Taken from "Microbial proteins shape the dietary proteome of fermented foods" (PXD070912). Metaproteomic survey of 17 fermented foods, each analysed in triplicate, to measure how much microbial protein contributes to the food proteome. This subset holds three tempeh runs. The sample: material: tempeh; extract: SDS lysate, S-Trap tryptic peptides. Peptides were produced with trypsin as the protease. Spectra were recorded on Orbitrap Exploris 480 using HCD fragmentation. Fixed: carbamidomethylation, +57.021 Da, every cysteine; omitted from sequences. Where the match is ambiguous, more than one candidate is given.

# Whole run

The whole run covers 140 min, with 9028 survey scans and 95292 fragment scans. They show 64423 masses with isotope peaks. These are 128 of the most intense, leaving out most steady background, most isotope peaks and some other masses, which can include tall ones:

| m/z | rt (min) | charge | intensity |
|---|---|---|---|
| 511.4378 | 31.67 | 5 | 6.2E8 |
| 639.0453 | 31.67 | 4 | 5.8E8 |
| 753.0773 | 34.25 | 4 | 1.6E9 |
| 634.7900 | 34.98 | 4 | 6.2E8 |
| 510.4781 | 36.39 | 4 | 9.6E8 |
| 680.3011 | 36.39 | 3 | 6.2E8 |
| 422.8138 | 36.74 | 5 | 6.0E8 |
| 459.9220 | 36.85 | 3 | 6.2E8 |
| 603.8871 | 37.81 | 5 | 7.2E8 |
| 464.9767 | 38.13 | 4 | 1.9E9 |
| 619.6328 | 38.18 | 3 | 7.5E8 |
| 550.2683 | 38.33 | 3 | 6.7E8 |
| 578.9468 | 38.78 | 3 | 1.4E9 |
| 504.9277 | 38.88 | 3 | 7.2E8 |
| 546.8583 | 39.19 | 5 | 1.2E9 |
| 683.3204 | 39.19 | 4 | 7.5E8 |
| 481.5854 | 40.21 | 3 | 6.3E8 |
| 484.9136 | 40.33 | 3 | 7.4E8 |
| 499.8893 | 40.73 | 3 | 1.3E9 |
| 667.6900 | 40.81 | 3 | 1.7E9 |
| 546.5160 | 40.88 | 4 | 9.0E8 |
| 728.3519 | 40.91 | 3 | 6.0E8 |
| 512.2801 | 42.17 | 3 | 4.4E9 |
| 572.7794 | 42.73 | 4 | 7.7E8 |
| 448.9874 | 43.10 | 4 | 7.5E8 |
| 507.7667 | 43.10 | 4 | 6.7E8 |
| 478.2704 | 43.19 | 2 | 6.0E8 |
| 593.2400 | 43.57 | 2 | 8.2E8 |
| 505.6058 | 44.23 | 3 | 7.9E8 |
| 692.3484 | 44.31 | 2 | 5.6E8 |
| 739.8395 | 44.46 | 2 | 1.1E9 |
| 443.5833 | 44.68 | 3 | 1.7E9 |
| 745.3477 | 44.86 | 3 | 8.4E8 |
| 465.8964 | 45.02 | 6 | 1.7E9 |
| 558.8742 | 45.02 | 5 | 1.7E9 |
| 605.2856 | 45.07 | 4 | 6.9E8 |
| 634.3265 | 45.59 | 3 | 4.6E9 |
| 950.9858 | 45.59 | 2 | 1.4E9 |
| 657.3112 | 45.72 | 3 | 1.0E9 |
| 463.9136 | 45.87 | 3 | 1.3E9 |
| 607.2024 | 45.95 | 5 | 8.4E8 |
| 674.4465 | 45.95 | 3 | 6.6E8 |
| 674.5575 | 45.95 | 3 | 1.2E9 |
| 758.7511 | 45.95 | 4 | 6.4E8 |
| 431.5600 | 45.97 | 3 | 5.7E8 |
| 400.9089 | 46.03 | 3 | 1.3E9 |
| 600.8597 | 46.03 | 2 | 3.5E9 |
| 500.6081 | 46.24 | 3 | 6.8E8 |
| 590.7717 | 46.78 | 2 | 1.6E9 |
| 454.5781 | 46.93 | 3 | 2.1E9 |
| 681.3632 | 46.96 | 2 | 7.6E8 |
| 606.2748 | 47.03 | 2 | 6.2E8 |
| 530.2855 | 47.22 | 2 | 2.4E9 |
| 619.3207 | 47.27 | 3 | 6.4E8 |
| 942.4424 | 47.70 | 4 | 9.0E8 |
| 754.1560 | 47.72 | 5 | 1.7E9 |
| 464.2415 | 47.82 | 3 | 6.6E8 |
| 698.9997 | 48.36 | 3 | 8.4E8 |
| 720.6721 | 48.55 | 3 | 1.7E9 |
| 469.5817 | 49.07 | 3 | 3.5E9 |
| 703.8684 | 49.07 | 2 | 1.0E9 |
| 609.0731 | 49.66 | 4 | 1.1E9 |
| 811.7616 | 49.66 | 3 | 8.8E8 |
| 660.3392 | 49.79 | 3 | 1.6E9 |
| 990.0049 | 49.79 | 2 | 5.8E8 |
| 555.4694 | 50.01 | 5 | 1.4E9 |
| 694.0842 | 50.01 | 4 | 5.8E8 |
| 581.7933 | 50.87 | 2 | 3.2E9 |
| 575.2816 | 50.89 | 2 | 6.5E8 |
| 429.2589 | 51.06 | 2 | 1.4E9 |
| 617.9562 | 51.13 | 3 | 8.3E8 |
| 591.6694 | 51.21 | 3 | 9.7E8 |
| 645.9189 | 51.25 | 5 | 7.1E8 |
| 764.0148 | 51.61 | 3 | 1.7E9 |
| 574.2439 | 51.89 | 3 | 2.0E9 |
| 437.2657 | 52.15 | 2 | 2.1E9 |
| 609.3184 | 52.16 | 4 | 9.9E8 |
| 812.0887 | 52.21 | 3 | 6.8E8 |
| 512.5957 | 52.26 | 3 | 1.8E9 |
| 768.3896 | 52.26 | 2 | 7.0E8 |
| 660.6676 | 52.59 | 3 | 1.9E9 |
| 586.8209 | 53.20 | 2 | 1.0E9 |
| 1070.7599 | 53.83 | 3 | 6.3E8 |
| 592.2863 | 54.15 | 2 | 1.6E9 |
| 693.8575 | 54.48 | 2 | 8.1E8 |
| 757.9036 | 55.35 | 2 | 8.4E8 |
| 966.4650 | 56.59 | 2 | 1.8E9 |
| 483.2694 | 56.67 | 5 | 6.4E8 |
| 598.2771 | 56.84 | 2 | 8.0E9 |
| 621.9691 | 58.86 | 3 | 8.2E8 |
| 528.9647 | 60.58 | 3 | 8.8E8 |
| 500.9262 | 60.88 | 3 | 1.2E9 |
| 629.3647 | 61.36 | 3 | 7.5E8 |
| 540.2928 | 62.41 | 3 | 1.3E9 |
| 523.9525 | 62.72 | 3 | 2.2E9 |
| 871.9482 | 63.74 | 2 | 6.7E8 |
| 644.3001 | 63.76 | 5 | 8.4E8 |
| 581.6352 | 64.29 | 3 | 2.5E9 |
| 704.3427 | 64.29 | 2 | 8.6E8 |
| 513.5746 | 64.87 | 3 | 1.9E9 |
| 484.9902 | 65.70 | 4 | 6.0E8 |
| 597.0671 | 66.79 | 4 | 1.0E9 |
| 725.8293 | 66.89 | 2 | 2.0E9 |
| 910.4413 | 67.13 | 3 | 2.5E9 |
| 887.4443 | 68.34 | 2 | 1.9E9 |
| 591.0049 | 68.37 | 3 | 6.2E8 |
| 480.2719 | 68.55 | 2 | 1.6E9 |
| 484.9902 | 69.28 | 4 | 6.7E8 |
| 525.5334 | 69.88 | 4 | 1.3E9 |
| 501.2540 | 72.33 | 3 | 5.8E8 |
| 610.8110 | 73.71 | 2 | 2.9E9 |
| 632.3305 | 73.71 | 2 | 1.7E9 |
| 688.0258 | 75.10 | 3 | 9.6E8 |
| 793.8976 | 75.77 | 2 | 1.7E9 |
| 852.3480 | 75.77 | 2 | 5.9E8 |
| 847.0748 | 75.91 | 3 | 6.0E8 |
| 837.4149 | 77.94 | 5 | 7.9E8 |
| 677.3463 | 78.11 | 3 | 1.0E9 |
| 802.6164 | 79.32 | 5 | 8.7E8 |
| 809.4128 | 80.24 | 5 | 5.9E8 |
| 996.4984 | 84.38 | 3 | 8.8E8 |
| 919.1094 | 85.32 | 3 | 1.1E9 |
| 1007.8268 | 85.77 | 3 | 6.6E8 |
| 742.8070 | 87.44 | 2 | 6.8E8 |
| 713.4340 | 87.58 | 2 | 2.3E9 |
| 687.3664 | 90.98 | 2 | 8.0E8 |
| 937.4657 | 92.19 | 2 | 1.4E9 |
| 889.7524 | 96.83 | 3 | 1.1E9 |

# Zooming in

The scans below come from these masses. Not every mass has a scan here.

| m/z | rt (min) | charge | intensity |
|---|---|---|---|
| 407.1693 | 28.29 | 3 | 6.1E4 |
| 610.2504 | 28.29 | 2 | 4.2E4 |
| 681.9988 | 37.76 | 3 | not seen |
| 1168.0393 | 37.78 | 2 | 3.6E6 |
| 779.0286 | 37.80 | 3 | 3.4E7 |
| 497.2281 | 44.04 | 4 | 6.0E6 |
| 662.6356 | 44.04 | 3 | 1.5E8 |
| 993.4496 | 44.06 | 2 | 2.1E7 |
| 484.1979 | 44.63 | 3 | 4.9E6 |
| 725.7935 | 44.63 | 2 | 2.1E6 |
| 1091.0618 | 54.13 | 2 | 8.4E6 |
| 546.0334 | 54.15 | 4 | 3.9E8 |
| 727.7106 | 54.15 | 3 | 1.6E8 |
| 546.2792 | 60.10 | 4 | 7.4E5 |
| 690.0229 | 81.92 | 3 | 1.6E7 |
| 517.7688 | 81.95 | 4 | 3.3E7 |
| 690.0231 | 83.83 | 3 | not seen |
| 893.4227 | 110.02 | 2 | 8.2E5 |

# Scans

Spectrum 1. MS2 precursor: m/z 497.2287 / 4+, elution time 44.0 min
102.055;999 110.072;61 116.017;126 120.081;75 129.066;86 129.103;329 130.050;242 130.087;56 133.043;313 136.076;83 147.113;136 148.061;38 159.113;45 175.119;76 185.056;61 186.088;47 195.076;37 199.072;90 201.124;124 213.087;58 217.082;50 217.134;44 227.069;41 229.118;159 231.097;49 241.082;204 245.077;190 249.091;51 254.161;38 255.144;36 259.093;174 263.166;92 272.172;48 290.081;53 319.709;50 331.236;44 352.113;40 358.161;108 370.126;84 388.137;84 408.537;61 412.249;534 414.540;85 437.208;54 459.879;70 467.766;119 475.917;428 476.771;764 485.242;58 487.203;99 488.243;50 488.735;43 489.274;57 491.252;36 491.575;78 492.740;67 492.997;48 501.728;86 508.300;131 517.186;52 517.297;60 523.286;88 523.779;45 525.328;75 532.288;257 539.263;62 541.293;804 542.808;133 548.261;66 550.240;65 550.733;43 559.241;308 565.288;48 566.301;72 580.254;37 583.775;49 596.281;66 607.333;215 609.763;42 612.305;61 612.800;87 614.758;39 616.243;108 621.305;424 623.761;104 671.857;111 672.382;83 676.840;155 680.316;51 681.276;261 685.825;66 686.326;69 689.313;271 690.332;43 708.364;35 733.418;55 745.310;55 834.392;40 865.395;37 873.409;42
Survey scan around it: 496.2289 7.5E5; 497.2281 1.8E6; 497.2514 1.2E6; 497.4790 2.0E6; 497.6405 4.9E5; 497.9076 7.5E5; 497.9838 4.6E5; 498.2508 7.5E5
Rank 1: VEEEEECEEGQIPRPR
Reliability: 99%
Other possibilities: none
Assigned peaks: 102.055 (immonium E); 133.043 (immonium C(cam)); 175.119 (y1); 201.124 (a2); 229.118 (b2); 254.161 (y2-H2O); 255.144 (y2-NH3); 263.166 (y4++); 272.172 (y2); 319.709 (y5++); 358.161 (b3); 370.126 (internal EEE-H2O); 388.137 (internal EEE); 412.249 (y7++); 414.540 (y10+++); 467.766 (y8-H2O++); 476.771 (y8++); 487.203 (b4); 508.300 (y4-NH3); 525.328 (y4); 532.288 (y9-H2O++); 541.293 (y9++); 612.305 (y10-H2O++); 612.800 (y10-NH3++); 616.243 (b5); 621.305 (y10++); 685.825 (y11++); 686.326 (y11++ M+1)

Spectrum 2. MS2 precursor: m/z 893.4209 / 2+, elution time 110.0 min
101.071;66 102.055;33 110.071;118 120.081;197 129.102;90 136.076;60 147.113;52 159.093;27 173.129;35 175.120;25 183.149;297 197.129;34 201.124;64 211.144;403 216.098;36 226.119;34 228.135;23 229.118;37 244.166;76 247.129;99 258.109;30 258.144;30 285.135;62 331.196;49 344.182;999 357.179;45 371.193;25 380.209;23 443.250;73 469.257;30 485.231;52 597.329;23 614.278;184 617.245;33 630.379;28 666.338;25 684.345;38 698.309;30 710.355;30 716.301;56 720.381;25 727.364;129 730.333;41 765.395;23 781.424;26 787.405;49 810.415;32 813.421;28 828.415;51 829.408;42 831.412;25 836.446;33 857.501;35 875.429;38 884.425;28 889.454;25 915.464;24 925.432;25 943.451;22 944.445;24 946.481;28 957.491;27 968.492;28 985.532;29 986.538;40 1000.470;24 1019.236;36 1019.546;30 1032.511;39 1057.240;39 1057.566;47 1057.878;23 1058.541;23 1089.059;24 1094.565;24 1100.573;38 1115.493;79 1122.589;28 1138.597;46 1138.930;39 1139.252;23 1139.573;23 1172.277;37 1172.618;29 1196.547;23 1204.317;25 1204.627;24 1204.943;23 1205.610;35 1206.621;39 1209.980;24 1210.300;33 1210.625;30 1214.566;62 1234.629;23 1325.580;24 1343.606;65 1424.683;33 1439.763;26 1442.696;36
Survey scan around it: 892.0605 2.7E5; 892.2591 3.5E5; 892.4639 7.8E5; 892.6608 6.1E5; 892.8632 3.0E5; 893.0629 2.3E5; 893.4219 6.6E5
Rank 1: DLQQEITDGDVEVPLD
Reliability: 99%
Other possibilities: none
Assigned peaks: 101.071 (immonium Q); 102.055 (immonium E); 201.124 (a2); 229.118 (b2); 247.129 (y2); 344.182 (y3); 357.179 (b3); 371.193 (internal QEI); 443.250 (y4); 485.231 (b4); 614.278 (b5); 727.364 (b6); 810.415 (b7-H2O); 828.415 (b7); 884.425 (parent-H2O++); 925.432 (b8-H2O); 943.451 (b8); 1000.470 (b9); 1115.493 (b10); 1196.547 (b11-H2O); 1214.566 (b11); 1325.580 (b12-H2O); 1343.606 (b12)

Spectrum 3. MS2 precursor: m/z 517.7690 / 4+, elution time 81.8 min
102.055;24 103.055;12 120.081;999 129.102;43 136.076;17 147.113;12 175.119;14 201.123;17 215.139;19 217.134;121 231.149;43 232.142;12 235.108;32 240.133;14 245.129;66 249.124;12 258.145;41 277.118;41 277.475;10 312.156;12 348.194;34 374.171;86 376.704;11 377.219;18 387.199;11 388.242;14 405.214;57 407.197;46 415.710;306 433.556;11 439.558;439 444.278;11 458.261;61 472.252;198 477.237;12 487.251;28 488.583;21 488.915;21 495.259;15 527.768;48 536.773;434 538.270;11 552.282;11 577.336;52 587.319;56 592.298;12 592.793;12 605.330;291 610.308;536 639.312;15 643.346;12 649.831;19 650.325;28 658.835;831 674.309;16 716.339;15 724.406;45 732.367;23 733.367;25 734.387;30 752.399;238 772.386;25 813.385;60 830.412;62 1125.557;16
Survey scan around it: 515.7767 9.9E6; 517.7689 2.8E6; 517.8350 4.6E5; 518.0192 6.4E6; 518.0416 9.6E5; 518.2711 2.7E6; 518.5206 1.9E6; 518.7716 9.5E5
Rank 1: KESLFFPFELPSEERGR
Reliability: 99%
Other possibilities: none
Assigned peaks: 102.055 (immonium E); 120.081 (immonium F); 175.119 (y1); 201.123 (internal SL); 217.134 (internal FP-CO); 232.142 (y2); 240.133 (b2-H2O); 245.129 (internal FP); 249.124 (internal FE-CO); 258.145 (b2); 277.118 (internal FE); 277.475 (y7+++); 348.194 (internal SLF); 374.171 (internal PFE); 376.704 (b6++); 388.242 (y3); 407.197 (y7-NH3++); 415.710 (y7++); 439.558 (y11+++); 458.261 (b4); 472.252 (y8++); 477.237 (internal ESLF); 488.583 (y12+++); 488.915 (y12+++ M+1); 495.259 (internal SLFF); 527.768 (y9-H2O++); 536.773 (y9++); 577.336 (a5); 587.319 (b5-H2O); 605.330 (b5); 610.308 (y10++); 649.831 (y11-H2O++); 650.325 (y11-NH3++); 658.835 (y11++); 716.339 (y6-NH3); 724.406 (a6); 732.367 (y12++); 733.367 (y6); 734.387 (b6-H2O); 752.399 (b6); 813.385 (y7-NH3); 830.412 (y7); 1125.557 (b9)

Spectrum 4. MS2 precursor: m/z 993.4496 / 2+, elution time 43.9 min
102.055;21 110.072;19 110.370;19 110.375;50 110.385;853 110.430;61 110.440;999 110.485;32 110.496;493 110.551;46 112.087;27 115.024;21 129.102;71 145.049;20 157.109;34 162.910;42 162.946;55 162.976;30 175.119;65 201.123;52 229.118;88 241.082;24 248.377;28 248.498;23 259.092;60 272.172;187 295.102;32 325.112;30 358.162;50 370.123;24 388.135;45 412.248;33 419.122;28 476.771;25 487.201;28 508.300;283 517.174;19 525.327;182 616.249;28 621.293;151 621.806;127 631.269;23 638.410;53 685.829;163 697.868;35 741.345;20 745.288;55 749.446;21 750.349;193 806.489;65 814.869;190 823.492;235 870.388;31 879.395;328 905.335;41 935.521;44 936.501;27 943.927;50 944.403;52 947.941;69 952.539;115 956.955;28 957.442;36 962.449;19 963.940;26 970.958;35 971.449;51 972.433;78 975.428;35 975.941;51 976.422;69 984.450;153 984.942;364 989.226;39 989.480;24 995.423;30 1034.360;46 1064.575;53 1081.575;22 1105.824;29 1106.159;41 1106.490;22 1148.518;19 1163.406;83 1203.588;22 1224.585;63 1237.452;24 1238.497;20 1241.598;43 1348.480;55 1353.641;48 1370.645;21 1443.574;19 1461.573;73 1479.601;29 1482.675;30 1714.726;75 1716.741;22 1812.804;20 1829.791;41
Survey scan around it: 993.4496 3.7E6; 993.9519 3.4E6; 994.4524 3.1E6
The same neutral mass as scan 1, in a different charge state and at about the same time. Shared peaks include scan 1's b3, b4, b5, y1, y2, y4, y8++ and y11++.
Rank 1: VEEEEECEEGQIPRPR
Reliability: 99%
Other possibilities: none
Assigned peaks: 102.055 (immonium E); 112.087 (immonium R-NH3); 157.109 (y1-H2O); 175.119 (y1); 201.123 (a2); 229.118 (b2); 241.082 (internal EE-H2O); 259.092 (internal EE); 272.172 (y2); 358.162 (b3); 370.123 (internal EEE-H2O); 388.135 (internal EEE); 419.122 (internal EEC); 476.771 (y8++); 487.201 (b4); 508.300 (y4-NH3); 525.327 (y4); 616.249 (b5); 638.410 (y5); 685.829 (y11++); 741.345 (y12-H2O++); 745.288 (b6); 749.446 (y6-NH3); 750.349 (y12++); 814.869 (y13++); 823.492 (y7); 870.388 (y14-H2O++); 879.395 (y14++); 952.539 (y8); 984.450 (parent-H2O++); 984.942 (parent-NH3++); 1034.360 (b8); 1081.575 (y9); 1163.406 (b9); 1224.585 (y10-NH3); 1241.598 (y10); 1348.480 (b11); 1370.645 (y11); 1443.574 (b12-H2O); 1461.573 (b12); 1482.675 (y12-NH3); 1714.726 (b14)

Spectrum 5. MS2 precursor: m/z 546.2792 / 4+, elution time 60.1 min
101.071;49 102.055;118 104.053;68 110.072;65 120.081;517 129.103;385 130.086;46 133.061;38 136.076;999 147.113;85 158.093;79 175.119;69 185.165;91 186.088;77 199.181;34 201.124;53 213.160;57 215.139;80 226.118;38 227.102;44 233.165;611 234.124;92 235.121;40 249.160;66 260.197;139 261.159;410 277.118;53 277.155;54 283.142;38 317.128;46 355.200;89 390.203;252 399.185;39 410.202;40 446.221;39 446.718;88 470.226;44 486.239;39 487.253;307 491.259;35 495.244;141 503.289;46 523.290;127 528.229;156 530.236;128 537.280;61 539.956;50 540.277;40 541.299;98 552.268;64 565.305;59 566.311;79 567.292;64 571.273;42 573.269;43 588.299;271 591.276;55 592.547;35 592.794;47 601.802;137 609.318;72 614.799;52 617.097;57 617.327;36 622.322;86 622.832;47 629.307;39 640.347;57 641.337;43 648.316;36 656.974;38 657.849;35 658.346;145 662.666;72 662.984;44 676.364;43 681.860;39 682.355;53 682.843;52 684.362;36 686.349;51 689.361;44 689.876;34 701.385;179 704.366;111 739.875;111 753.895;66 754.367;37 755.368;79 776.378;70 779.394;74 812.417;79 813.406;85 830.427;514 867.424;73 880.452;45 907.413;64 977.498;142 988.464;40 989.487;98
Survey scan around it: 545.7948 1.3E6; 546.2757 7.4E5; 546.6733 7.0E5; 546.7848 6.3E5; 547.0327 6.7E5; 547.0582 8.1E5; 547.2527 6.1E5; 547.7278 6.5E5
Rank 1: IPAGTTYYLVNPHDHQN(+0.98)LK
Reliability: 75%
Other possibilities: IPAGTTYYLVNPHDHQ(+0.98)NLK (25%)
Assigned peaks, assuming the first: 101.071 (immonium Q); 110.072 (immonium H); 129.103 (y1-H2O); 130.086 (y1-NH3); 136.076 (immonium Y); 147.113 (y1); 226.118 (internal PAG); 260.197 (y2); 446.718 (y7++); 486.239 (y8-H2O++); 495.244 (y8++); 503.289 (y4); 523.290 (b6-H2O); 541.299 (b6); 552.268 (y9++); 591.276 (internal PAGTTY); 592.794 (y10-H2O++); 601.802 (y10++); 640.347 (y5); 658.346 (y11++); 686.349 (b7-H2O); 704.366 (b7); 739.875 (y12++); 755.368 (y6); 867.424 (b8); 989.487 (y8)

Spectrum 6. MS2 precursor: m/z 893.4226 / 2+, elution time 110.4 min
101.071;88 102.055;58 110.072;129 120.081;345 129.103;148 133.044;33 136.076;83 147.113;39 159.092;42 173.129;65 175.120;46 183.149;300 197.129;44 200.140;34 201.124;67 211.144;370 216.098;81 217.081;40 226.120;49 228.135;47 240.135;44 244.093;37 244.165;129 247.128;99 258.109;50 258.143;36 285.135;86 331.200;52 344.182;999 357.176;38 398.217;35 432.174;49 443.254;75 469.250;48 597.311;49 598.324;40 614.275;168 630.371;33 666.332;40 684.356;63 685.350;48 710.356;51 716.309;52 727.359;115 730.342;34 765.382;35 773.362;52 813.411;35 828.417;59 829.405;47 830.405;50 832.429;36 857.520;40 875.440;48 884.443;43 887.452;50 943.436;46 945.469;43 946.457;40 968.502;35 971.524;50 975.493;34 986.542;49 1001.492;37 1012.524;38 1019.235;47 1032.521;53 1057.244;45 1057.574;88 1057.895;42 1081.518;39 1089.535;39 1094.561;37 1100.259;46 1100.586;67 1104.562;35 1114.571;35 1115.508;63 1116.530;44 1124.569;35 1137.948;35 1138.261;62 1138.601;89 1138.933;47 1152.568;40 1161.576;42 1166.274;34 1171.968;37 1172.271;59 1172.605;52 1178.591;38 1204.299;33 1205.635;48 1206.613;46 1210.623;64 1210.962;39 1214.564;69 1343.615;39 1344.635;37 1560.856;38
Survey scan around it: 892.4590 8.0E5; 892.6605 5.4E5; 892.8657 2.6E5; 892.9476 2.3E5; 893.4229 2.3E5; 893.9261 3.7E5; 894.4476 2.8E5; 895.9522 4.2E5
Same precursor as scan 2 and at about the same time. Recurring here: scan 2's b6, b7, b8, b11, b12, y2, y3 and y4.
Rank 1: DLQQEITDGDVEVPLD
Reliability: 99%
Other possibilities: none
Assigned peaks: 101.071 (immonium Q); 102.055 (immonium E); 201.124 (a2); 247.128 (y2); 344.182 (y3); 357.176 (b3); 443.254 (y4); 614.275 (b5); 727.359 (b6); 828.417 (b7); 943.436 (b8); 1214.564 (b11); 1343.615 (b12)

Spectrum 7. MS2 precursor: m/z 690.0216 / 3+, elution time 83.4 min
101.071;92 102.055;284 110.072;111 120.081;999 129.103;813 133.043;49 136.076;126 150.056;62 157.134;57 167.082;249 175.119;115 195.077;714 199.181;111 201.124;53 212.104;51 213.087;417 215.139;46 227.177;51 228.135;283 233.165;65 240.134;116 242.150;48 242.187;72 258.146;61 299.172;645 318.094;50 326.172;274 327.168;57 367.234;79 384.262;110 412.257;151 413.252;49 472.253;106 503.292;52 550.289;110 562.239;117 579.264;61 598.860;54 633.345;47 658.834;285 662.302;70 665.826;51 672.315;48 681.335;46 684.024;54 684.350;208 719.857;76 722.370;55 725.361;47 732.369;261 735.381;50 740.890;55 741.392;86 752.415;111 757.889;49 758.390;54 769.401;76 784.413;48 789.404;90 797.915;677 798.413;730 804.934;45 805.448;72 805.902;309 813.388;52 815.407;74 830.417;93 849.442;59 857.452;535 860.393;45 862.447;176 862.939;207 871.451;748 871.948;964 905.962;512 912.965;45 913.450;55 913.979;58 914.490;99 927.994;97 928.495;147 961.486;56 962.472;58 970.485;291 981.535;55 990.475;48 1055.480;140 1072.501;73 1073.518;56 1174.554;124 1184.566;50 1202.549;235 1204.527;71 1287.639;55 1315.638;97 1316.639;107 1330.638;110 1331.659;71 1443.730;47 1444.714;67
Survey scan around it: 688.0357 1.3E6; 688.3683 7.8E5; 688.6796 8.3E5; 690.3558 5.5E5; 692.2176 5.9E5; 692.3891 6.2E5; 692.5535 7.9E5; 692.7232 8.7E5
Same neutral mass as scan 3, at another charge, but 2 min later. Shared peaks include scan 3's b2, y1, y7, y8++, y11++ and y12++.
Rank 1: KESLFFPFELPSEERGR
Reliability: 99%
Other possibilities: none
Assigned peaks: 102.055 (immonium E); 120.081 (immonium F); 175.119 (y1); 240.134 (b2-H2O); 258.146 (b2); 327.168 (b3-H2O); 472.253 (y8++); 658.834 (y11++); 684.024 (parent-H2O+++); 684.350 (parent-NH3+++); 732.369 (y12++); 735.381 (b6-NH3); 805.902 (y13++); 813.388 (y7-NH3); 830.417 (y7); 862.447 (y14++); 905.962 (y15++); 961.486 (y16-H2O++); 970.485 (y16++)

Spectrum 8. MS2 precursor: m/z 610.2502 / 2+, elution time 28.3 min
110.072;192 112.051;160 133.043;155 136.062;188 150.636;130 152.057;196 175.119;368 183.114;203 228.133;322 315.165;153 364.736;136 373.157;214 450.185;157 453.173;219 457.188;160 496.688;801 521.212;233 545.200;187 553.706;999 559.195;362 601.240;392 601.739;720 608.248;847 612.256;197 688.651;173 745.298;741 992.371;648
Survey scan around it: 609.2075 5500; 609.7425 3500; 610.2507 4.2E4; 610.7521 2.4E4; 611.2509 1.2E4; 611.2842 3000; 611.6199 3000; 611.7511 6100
Rank 1: LNSCHSACDR
Reliability: 99%
Other possibilities: none
Assigned peaks: 110.072 (immonium H); 133.043 (immonium C(cam)); 175.119 (y1); 228.133 (b2); 315.165 (b3); 373.157 (y6++); 450.185 (y3); 453.173 (y7++); 457.188 (b4-H2O); 496.688 (y8++); 521.212 (y4); 545.200 (y9-NH3++); 553.706 (y9++); 601.240 (parent-H2O++); 601.739 (parent-NH3++); 608.248 (y5); 612.256 (b5); 745.298 (y6); 992.371 (y8)

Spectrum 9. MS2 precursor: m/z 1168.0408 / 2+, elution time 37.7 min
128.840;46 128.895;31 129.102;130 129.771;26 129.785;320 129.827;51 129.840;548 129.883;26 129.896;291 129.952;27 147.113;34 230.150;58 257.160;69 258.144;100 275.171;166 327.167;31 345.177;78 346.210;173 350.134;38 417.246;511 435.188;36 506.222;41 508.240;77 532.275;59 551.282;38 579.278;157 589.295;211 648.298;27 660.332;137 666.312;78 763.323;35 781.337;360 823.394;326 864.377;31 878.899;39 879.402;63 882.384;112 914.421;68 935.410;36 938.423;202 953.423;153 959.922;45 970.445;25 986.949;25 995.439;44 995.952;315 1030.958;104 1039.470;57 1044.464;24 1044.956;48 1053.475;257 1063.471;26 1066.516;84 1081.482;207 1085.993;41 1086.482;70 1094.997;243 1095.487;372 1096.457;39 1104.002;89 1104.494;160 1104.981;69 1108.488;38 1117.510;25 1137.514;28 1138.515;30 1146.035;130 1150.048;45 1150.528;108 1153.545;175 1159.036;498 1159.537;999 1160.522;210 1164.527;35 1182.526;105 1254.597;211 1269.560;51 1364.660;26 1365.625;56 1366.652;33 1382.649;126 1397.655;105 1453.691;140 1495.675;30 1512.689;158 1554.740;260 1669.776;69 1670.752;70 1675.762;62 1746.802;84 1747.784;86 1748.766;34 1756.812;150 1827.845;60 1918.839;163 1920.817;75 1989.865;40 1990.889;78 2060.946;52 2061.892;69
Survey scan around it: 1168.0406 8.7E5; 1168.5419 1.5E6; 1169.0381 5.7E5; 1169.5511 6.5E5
Rank 1: TKDYASDTAQTSKDYAGDAAQK
Reliability: 99%
Other possibilities: none
Assigned peaks: 129.102 (y1-H2O); 147.113 (y1); 230.150 (b2); 257.160 (y2-H2O); 258.144 (y2-NH3); 275.171 (y2); 327.167 (b3-H2O); 345.177 (b3); 346.210 (y3); 350.134 (internal DYA); 417.246 (y4); 508.240 (b4); 532.275 (y5); 551.282 (a5); 579.278 (b5); 589.295 (y6); 648.298 (b6-H2O); 660.332 (y7); 666.312 (b6); 763.323 (b7-H2O); 781.337 (b7); 823.394 (y8); 864.377 (b8-H2O); 878.899 (y17++); 879.402 (y17++ M+1); 882.384 (b8); 914.421 (y18++); 935.410 (b9-H2O); 938.423 (y9); 953.423 (b9); 959.922 (b18++); 986.949 (y19-H2O++); 995.439 (b19++); 995.952 (y19++); 1030.958 (b20++); 1044.464 (y20-H2O++); 1044.956 (y20-NH3++); 1053.475 (y20++); 1063.471 (b10-H2O); 1066.516 (y10); 1081.482 (b10); 1085.993 (b21-H2O++); 1086.482 (b21-NH3++); 1094.997 (b21++); 1117.510 (y21++); 1153.545 (y11); 1159.036 (parent-H2O++); 1159.537 (parent-NH3++); 1164.527 (b11-H2O); 1182.526 (b11); 1254.597 (y12); 1269.560 (b12); 1364.660 (y13-H2O); 1365.625 (y13-NH3); 1382.649 (y13); 1397.655 (b13); 1453.691 (y14); 1512.689 (b14); 1554.740 (y15); 1669.776 (y16); 1675.762 (b15); 1746.802 (b16); 1756.812 (y17); 1827.845 (y18); 1918.839 (b18); 1989.865 (b19); 1990.889 (y19)

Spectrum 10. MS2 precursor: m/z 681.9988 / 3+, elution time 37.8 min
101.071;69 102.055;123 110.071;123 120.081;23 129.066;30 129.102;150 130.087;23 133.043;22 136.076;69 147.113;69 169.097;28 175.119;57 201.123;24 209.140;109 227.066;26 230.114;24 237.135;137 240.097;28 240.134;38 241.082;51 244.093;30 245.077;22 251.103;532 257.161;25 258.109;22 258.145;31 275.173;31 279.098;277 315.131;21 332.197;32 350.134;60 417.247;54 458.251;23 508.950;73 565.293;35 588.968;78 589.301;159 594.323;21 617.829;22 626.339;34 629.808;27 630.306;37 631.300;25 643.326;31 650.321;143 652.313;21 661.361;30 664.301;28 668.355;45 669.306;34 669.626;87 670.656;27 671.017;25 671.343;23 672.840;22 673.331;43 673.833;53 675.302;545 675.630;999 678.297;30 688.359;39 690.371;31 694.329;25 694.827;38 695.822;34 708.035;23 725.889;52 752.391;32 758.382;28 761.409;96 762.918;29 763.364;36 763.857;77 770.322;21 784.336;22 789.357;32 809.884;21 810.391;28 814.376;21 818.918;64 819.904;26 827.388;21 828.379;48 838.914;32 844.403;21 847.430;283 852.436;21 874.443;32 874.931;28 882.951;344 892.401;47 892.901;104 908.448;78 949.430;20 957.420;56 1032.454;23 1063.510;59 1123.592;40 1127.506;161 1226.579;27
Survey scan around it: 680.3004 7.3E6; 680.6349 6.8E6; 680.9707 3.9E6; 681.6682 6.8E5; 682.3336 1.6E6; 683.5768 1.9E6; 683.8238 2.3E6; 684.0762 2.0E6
Rank 1: DYAGDAAQKSKGYVGDAAQK as its M+1 isotope
Reliability: 99%
Other possibilities: none
Assigned peaks: 101.071 (immonium Q); 129.102 (y1-H2O); 130.087 (y1-NH3); 136.076 (immonium Y); 147.113 (y1); 244.093 (internal AGD); 251.103 (a2); 257.161 (y2-H2O); 258.109 (internal DAA); 258.145 (y2-NH3); 275.173 (y2); 279.098 (b2); 315.131 (internal AGDA); 350.134 (b3); 417.247 (y4); 565.293 (y17+++); 588.968 (y18+++); 589.301 (y6); 617.829 (y12-NH3++); 626.339 (y12++); 643.326 (y19+++); 669.306 (b13-H2O++); 671.343 (y7-NH3); 688.359 (y7); 690.371 (y13++); 725.889 (y14++); 761.409 (y15++); 818.918 (y16++); 838.914 (y17-NH3++); 847.430 (y17++); 874.443 (y18-NH3++); 882.951 (y18++); 908.448 (y9)

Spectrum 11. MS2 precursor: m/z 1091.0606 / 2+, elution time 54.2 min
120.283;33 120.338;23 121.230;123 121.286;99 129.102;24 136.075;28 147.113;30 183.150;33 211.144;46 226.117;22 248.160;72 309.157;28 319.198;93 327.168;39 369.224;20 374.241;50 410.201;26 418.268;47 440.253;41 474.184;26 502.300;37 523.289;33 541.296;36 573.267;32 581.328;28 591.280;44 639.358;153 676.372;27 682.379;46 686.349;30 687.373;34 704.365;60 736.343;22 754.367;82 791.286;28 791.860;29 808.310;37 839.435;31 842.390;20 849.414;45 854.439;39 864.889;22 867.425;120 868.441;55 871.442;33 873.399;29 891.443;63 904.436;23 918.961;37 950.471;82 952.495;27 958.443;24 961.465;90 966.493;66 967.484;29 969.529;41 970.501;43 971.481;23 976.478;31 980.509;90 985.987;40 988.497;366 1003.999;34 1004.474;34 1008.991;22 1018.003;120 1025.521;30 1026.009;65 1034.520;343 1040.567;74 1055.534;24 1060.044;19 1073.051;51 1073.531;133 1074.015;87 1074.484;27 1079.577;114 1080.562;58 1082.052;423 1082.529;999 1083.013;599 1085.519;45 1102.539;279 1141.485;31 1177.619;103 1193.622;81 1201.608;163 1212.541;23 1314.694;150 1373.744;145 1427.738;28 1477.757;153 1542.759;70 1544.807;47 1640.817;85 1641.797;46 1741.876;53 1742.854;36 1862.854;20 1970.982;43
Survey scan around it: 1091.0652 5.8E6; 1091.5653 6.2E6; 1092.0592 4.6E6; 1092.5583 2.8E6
Rank 1: IPAGTTYYLVNPHDHQNLK
Reliability: 99%
Other possibilities: none
Assigned peaks: 129.102 (y1-H2O); 136.075 (immonium Y); 147.113 (y1); 183.150 (a2); 211.144 (b2); 226.117 (internal PAG); 327.168 (internal PAGT); 374.241 (y3); 440.253 (b5); 502.300 (y4); 523.289 (b6-H2O); 541.296 (b6); 591.280 (internal PAGTTY); 639.358 (y5); 676.372 (a7); 686.349 (b7-H2O); 704.365 (b7); 839.435 (a8); 849.414 (b8-H2O); 867.425 (b8); 871.442 (y14++); 891.443 (y7); 904.436 (b16++); 950.471 (y16++); 961.465 (b17++); 971.481 (y8-NH3); 980.509 (b9); 985.987 (y17++); 988.497 (y8); 1008.991 (b18-H2O++); 1018.003 (b18++); 1025.521 (y18-H2O++); 1026.009 (y18-NH3++); 1034.520 (y18++); 1079.577 (b10); 1082.052 (parent-H2O++); 1085.519 (y9-NH3); 1102.539 (y9); 1193.622 (b11); 1201.608 (y10); 1314.694 (y11); 1427.738 (b13); 1477.757 (y12); 1542.759 (b14); 1640.817 (y13); 1741.876 (y14); 1970.982 (y17)
Probably co-isolated: QTDEYGNPVHATSVTYVATK (2+), giving 248.160 (y2); 319.198 (y3); 418.268 (y4); 474.184 (b4); 581.328 (y5); 682.379 (y6); 808.310 (b7); 969.529 (y9); 1040.567 (y10); 1141.485 (b10); 1177.619 (y11); 1373.744 (y13); 1544.807 (y15); 1862.854 (b17)

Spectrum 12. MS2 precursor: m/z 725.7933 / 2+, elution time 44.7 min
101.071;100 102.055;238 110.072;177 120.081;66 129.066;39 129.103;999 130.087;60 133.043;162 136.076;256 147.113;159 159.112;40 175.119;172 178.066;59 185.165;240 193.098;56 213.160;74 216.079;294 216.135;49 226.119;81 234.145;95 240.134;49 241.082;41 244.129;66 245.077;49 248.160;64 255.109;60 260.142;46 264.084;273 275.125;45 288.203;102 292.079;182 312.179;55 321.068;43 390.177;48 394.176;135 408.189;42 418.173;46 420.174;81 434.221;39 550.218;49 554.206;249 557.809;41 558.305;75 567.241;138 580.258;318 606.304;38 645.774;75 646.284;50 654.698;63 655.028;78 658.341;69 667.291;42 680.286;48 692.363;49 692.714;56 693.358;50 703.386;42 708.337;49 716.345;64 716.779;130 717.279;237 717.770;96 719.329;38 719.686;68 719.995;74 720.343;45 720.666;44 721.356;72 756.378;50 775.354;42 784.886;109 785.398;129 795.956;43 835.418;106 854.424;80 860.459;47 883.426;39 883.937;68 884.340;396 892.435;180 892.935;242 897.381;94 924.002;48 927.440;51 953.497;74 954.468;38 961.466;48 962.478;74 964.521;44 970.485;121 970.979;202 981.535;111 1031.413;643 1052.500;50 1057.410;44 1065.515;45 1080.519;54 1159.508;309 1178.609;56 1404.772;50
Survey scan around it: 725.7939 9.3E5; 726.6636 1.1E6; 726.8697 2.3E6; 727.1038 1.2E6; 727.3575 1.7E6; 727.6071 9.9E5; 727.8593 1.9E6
Rank 1: CMKFCGICCSK
Reliability: 99%
Other possibilities: none
Assigned peaks: 120.081 (immonium F); 129.103 (y1-H2O); 130.087 (y1-NH3); 133.043 (a1); 147.113 (y1); 216.135 (y2-H2O); 234.145 (y2); 264.084 (a2); 292.079 (b2); 394.176 (y3); 420.174 (b3); 550.218 (b4-NH3); 554.206 (y4); 567.241 (b4); 580.258 (y9++); 645.774 (y10++); 667.291 (y5); 717.279 (parent-NH3++); 884.340 (y7); 897.381 (b7); 1031.413 (y8); 1057.410 (b8); 1159.508 (y9)

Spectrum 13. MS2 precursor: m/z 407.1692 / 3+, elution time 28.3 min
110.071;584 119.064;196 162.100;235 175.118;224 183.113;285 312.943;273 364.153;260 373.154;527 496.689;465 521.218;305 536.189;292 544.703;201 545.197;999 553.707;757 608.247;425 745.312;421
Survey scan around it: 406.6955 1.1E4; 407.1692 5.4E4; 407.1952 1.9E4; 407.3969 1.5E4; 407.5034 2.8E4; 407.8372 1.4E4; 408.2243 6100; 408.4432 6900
The same neutral mass as scan 8, in a different charge state and at about the same time. The peaks in common include scan 8's y1, y4, y5, y6, y6++, y8++ and y9++.
Rank 1: LNSCHSACDR
Reliability: 99%
Other possibilities: none
Assigned peaks: 110.071 (immonium H); 175.118 (y1); 364.153 (y6-H2O++); 373.154 (y6++); 496.689 (y8++); 521.218 (y4); 544.703 (y9-H2O++); 545.197 (y9-NH3++); 553.707 (y9++); 608.247 (y5); 745.312 (y6)

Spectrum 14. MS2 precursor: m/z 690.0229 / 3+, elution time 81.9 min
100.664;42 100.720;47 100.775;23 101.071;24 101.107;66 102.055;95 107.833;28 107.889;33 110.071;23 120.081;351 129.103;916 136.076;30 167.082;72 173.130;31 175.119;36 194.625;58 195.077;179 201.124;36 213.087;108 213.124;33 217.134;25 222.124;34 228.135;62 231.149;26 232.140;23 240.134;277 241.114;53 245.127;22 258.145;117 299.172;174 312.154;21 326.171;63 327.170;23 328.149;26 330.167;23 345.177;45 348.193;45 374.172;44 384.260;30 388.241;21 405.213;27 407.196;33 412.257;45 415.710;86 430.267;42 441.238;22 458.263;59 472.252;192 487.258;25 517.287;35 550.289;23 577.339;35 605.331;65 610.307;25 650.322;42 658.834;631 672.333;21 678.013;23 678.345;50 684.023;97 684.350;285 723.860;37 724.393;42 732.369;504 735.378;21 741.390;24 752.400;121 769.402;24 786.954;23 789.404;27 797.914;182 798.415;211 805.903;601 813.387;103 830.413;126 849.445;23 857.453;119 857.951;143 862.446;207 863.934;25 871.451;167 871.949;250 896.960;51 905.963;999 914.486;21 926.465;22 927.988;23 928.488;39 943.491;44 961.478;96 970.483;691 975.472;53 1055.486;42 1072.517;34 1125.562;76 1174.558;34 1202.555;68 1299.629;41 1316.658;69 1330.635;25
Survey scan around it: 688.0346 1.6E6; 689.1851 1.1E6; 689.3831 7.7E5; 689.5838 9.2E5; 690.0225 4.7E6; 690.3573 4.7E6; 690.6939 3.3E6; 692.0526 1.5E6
Same neutral mass as scan 3, in a different charge state and at about the same time. Recurring here: that scan's y2, y3, y7, y7++, y8++, y10++, y11++ and y12++.
Rank 1: KESLFFPFELPSEERGR
Reliability: 99%
Other possibilities: none
Assigned peaks: 101.107 (a1); 102.055 (immonium E); 120.081 (immonium F); 173.130 (internal SL-CO); 175.119 (y1); 194.625 (y3++); 201.124 (internal SL); 217.134 (internal FP-CO); 232.140 (y2); 240.134 (b2-H2O); 245.127 (internal FP); 258.145 (b2); 312.154 (internal ESL-H2O); 327.170 (b3-H2O); 328.149 (b3-NH3); 330.167 (internal ESL); 345.177 (b3); 348.193 (internal SLF); 374.172 (internal PFE); 388.241 (y3); 407.196 (y7-NH3++); 415.710 (y7++); 430.267 (a4); 441.238 (b4-NH3); 458.263 (b4); 472.252 (y8++); 487.258 (internal PFEL); 517.287 (y4); 577.339 (a5); 605.331 (b5); 610.307 (y10++); 650.322 (y11-NH3++); 658.834 (y11++); 684.023 (parent-H2O+++); 684.350 (parent-NH3+++); 723.860 (y12-NH3++); 732.369 (y12++); 735.378 (b6-NH3); 752.400 (b6); 805.903 (y13++); 813.387 (y7-NH3); 830.413 (y7); 849.445 (b7); 862.446 (y14++); 896.960 (y15-H2O++); 905.963 (y15++); 926.465 (y8-NH3); 943.491 (y8); 961.478 (y16-H2O++); 970.483 (y16++); 1125.562 (b9); 1299.629 (y11-NH3); 1316.658 (y11)

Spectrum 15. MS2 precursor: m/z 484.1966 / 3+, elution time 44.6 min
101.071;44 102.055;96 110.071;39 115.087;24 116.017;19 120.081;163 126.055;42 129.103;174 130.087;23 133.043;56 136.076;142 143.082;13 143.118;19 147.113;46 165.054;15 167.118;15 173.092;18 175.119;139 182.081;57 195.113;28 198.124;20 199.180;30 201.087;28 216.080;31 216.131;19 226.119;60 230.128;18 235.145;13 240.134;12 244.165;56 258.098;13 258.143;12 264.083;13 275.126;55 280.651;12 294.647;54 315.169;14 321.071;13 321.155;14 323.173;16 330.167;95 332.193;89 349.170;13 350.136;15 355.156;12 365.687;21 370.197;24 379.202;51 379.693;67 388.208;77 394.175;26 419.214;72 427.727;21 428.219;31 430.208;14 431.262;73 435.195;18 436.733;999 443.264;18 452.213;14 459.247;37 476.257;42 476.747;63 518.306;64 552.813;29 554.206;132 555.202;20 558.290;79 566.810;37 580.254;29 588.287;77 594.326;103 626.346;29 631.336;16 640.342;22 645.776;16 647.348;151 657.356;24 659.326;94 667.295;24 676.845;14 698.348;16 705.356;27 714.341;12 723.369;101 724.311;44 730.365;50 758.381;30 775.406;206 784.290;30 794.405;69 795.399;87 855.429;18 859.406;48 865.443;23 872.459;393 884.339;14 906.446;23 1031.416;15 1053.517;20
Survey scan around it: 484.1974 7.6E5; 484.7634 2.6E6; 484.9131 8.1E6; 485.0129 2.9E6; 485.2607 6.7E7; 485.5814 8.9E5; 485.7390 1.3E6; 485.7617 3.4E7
The same neutral mass as scan 12, at another charge and at about the same time. Shared peaks include that scan's y1, y3, y4, y5, y7, y8, y9++ and y10++.
Rank 1: CMKFCGICCSK
Reliability: 90%
Other possibilities: none
Assigned peaks: 120.081 (immonium F); 129.103 (y1-H2O); 130.087 (y1-NH3); 133.043 (a1); 147.113 (y1); 216.131 (y2-H2O); 264.083 (a2); 394.175 (y3); 554.206 (y4); 580.254 (y9++); 645.776 (y10++); 667.295 (y5); 724.311 (y6); 784.290 (b6); 884.339 (y7); 1031.416 (y8)
Probably co-isolated: HHLAEAAEYVGQK (3+), giving 275.126 (b2); 332.193 (y3); 388.208 (b3); 431.262 (y4); 459.247 (b4); 588.287 (b5); 594.326 (y5); 659.326 (b6); 723.369 (y6); 730.365 (b7); 794.405 (y7); 859.406 (b8); 865.443 (y8)

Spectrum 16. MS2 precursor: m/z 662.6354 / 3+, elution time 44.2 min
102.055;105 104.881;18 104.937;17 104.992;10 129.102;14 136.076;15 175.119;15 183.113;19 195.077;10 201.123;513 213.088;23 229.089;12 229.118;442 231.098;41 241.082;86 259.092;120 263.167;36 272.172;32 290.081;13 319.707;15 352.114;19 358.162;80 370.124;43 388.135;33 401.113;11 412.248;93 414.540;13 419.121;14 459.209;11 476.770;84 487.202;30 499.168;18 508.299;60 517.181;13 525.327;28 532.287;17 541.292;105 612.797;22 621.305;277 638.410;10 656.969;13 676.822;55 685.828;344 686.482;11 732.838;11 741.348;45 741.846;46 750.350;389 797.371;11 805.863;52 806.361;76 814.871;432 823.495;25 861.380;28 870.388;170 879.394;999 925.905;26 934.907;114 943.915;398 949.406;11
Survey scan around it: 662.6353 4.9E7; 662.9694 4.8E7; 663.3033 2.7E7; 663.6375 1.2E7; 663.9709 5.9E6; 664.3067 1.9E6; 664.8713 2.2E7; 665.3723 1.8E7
Same neutral mass as scan 4, at another charge and at about the same time. Recurring here: that scan's y4, y5, y7, y8++, y11++, y12++, y13++ and y14++.
Rank 1: VEEEEECEEGQIPRPR
Reliability: 99%
Other possibilities: none
Assigned peaks: 102.055 (immonium E); 175.119 (y1); 201.123 (a2); 229.118 (b2); 231.098 (internal EE-CO); 241.082 (internal EE-H2O); 259.092 (internal EE); 263.167 (y4++); 272.172 (y2); 290.081 (internal EC); 319.707 (y5++); 358.162 (b3); 370.124 (internal EEE-H2O); 388.135 (internal EEE); 401.113 (internal EEC-H2O); 412.248 (y7++); 419.121 (internal EEC); 459.209 (a4); 476.770 (y8++); 487.202 (b4); 508.299 (y4-NH3); 517.181 (internal EEEE); 525.327 (y4); 532.287 (y9-H2O++); 541.292 (y9++); 612.797 (y10-NH3++); 621.305 (y10++); 638.410 (y5); 676.822 (y11-H2O++); 685.828 (y11++); 741.348 (y12-H2O++); 741.846 (y12-H2O++ M+1); 750.350 (y12++); 805.863 (y13-H2O++); 806.361 (y13-NH3++); 814.871 (y13++); 823.495 (y7); 870.388 (y14-H2O++); 879.394 (y14++); 934.907 (y15-H2O++); 943.915 (y15++)

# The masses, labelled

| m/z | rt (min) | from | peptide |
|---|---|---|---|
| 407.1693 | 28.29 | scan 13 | LNSCHSACDR |
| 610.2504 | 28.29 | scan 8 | LNSCHSACDR |
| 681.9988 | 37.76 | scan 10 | DYAGDAAQKSKGYVGDAAQK as its M+1 isotope |
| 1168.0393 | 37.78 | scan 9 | TKDYASDTAQTSKDYAGDAAQK |
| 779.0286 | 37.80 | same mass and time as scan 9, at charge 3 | TKDYASDTAQTSKDYAGDAAQK |
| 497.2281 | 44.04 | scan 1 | VEEEEECEEGQIPRPR |
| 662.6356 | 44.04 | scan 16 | VEEEEECEEGQIPRPR |
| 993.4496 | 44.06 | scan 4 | VEEEEECEEGQIPRPR |
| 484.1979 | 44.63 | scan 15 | CMKFCGICCSK |
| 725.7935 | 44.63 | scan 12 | CMKFCGICCSK |
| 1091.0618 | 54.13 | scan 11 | IPAGTTYYLVNPHDHQNLK |
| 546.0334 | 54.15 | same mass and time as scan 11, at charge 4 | IPAGTTYYLVNPHDHQNLK |
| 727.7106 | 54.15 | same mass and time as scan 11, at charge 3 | IPAGTTYYLVNPHDHQNLK |
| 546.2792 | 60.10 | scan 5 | IPAGTTYYLVNPHDHQN(+0.98)LK (site uncertain) |
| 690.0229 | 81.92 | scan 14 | KESLFFPFELPSEERGR |
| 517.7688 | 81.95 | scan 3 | KESLFFPFELPSEERGR |
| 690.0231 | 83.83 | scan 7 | KESLFFPFELPSEERGR |
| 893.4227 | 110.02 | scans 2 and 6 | DLQQEITDGDVEVPLD |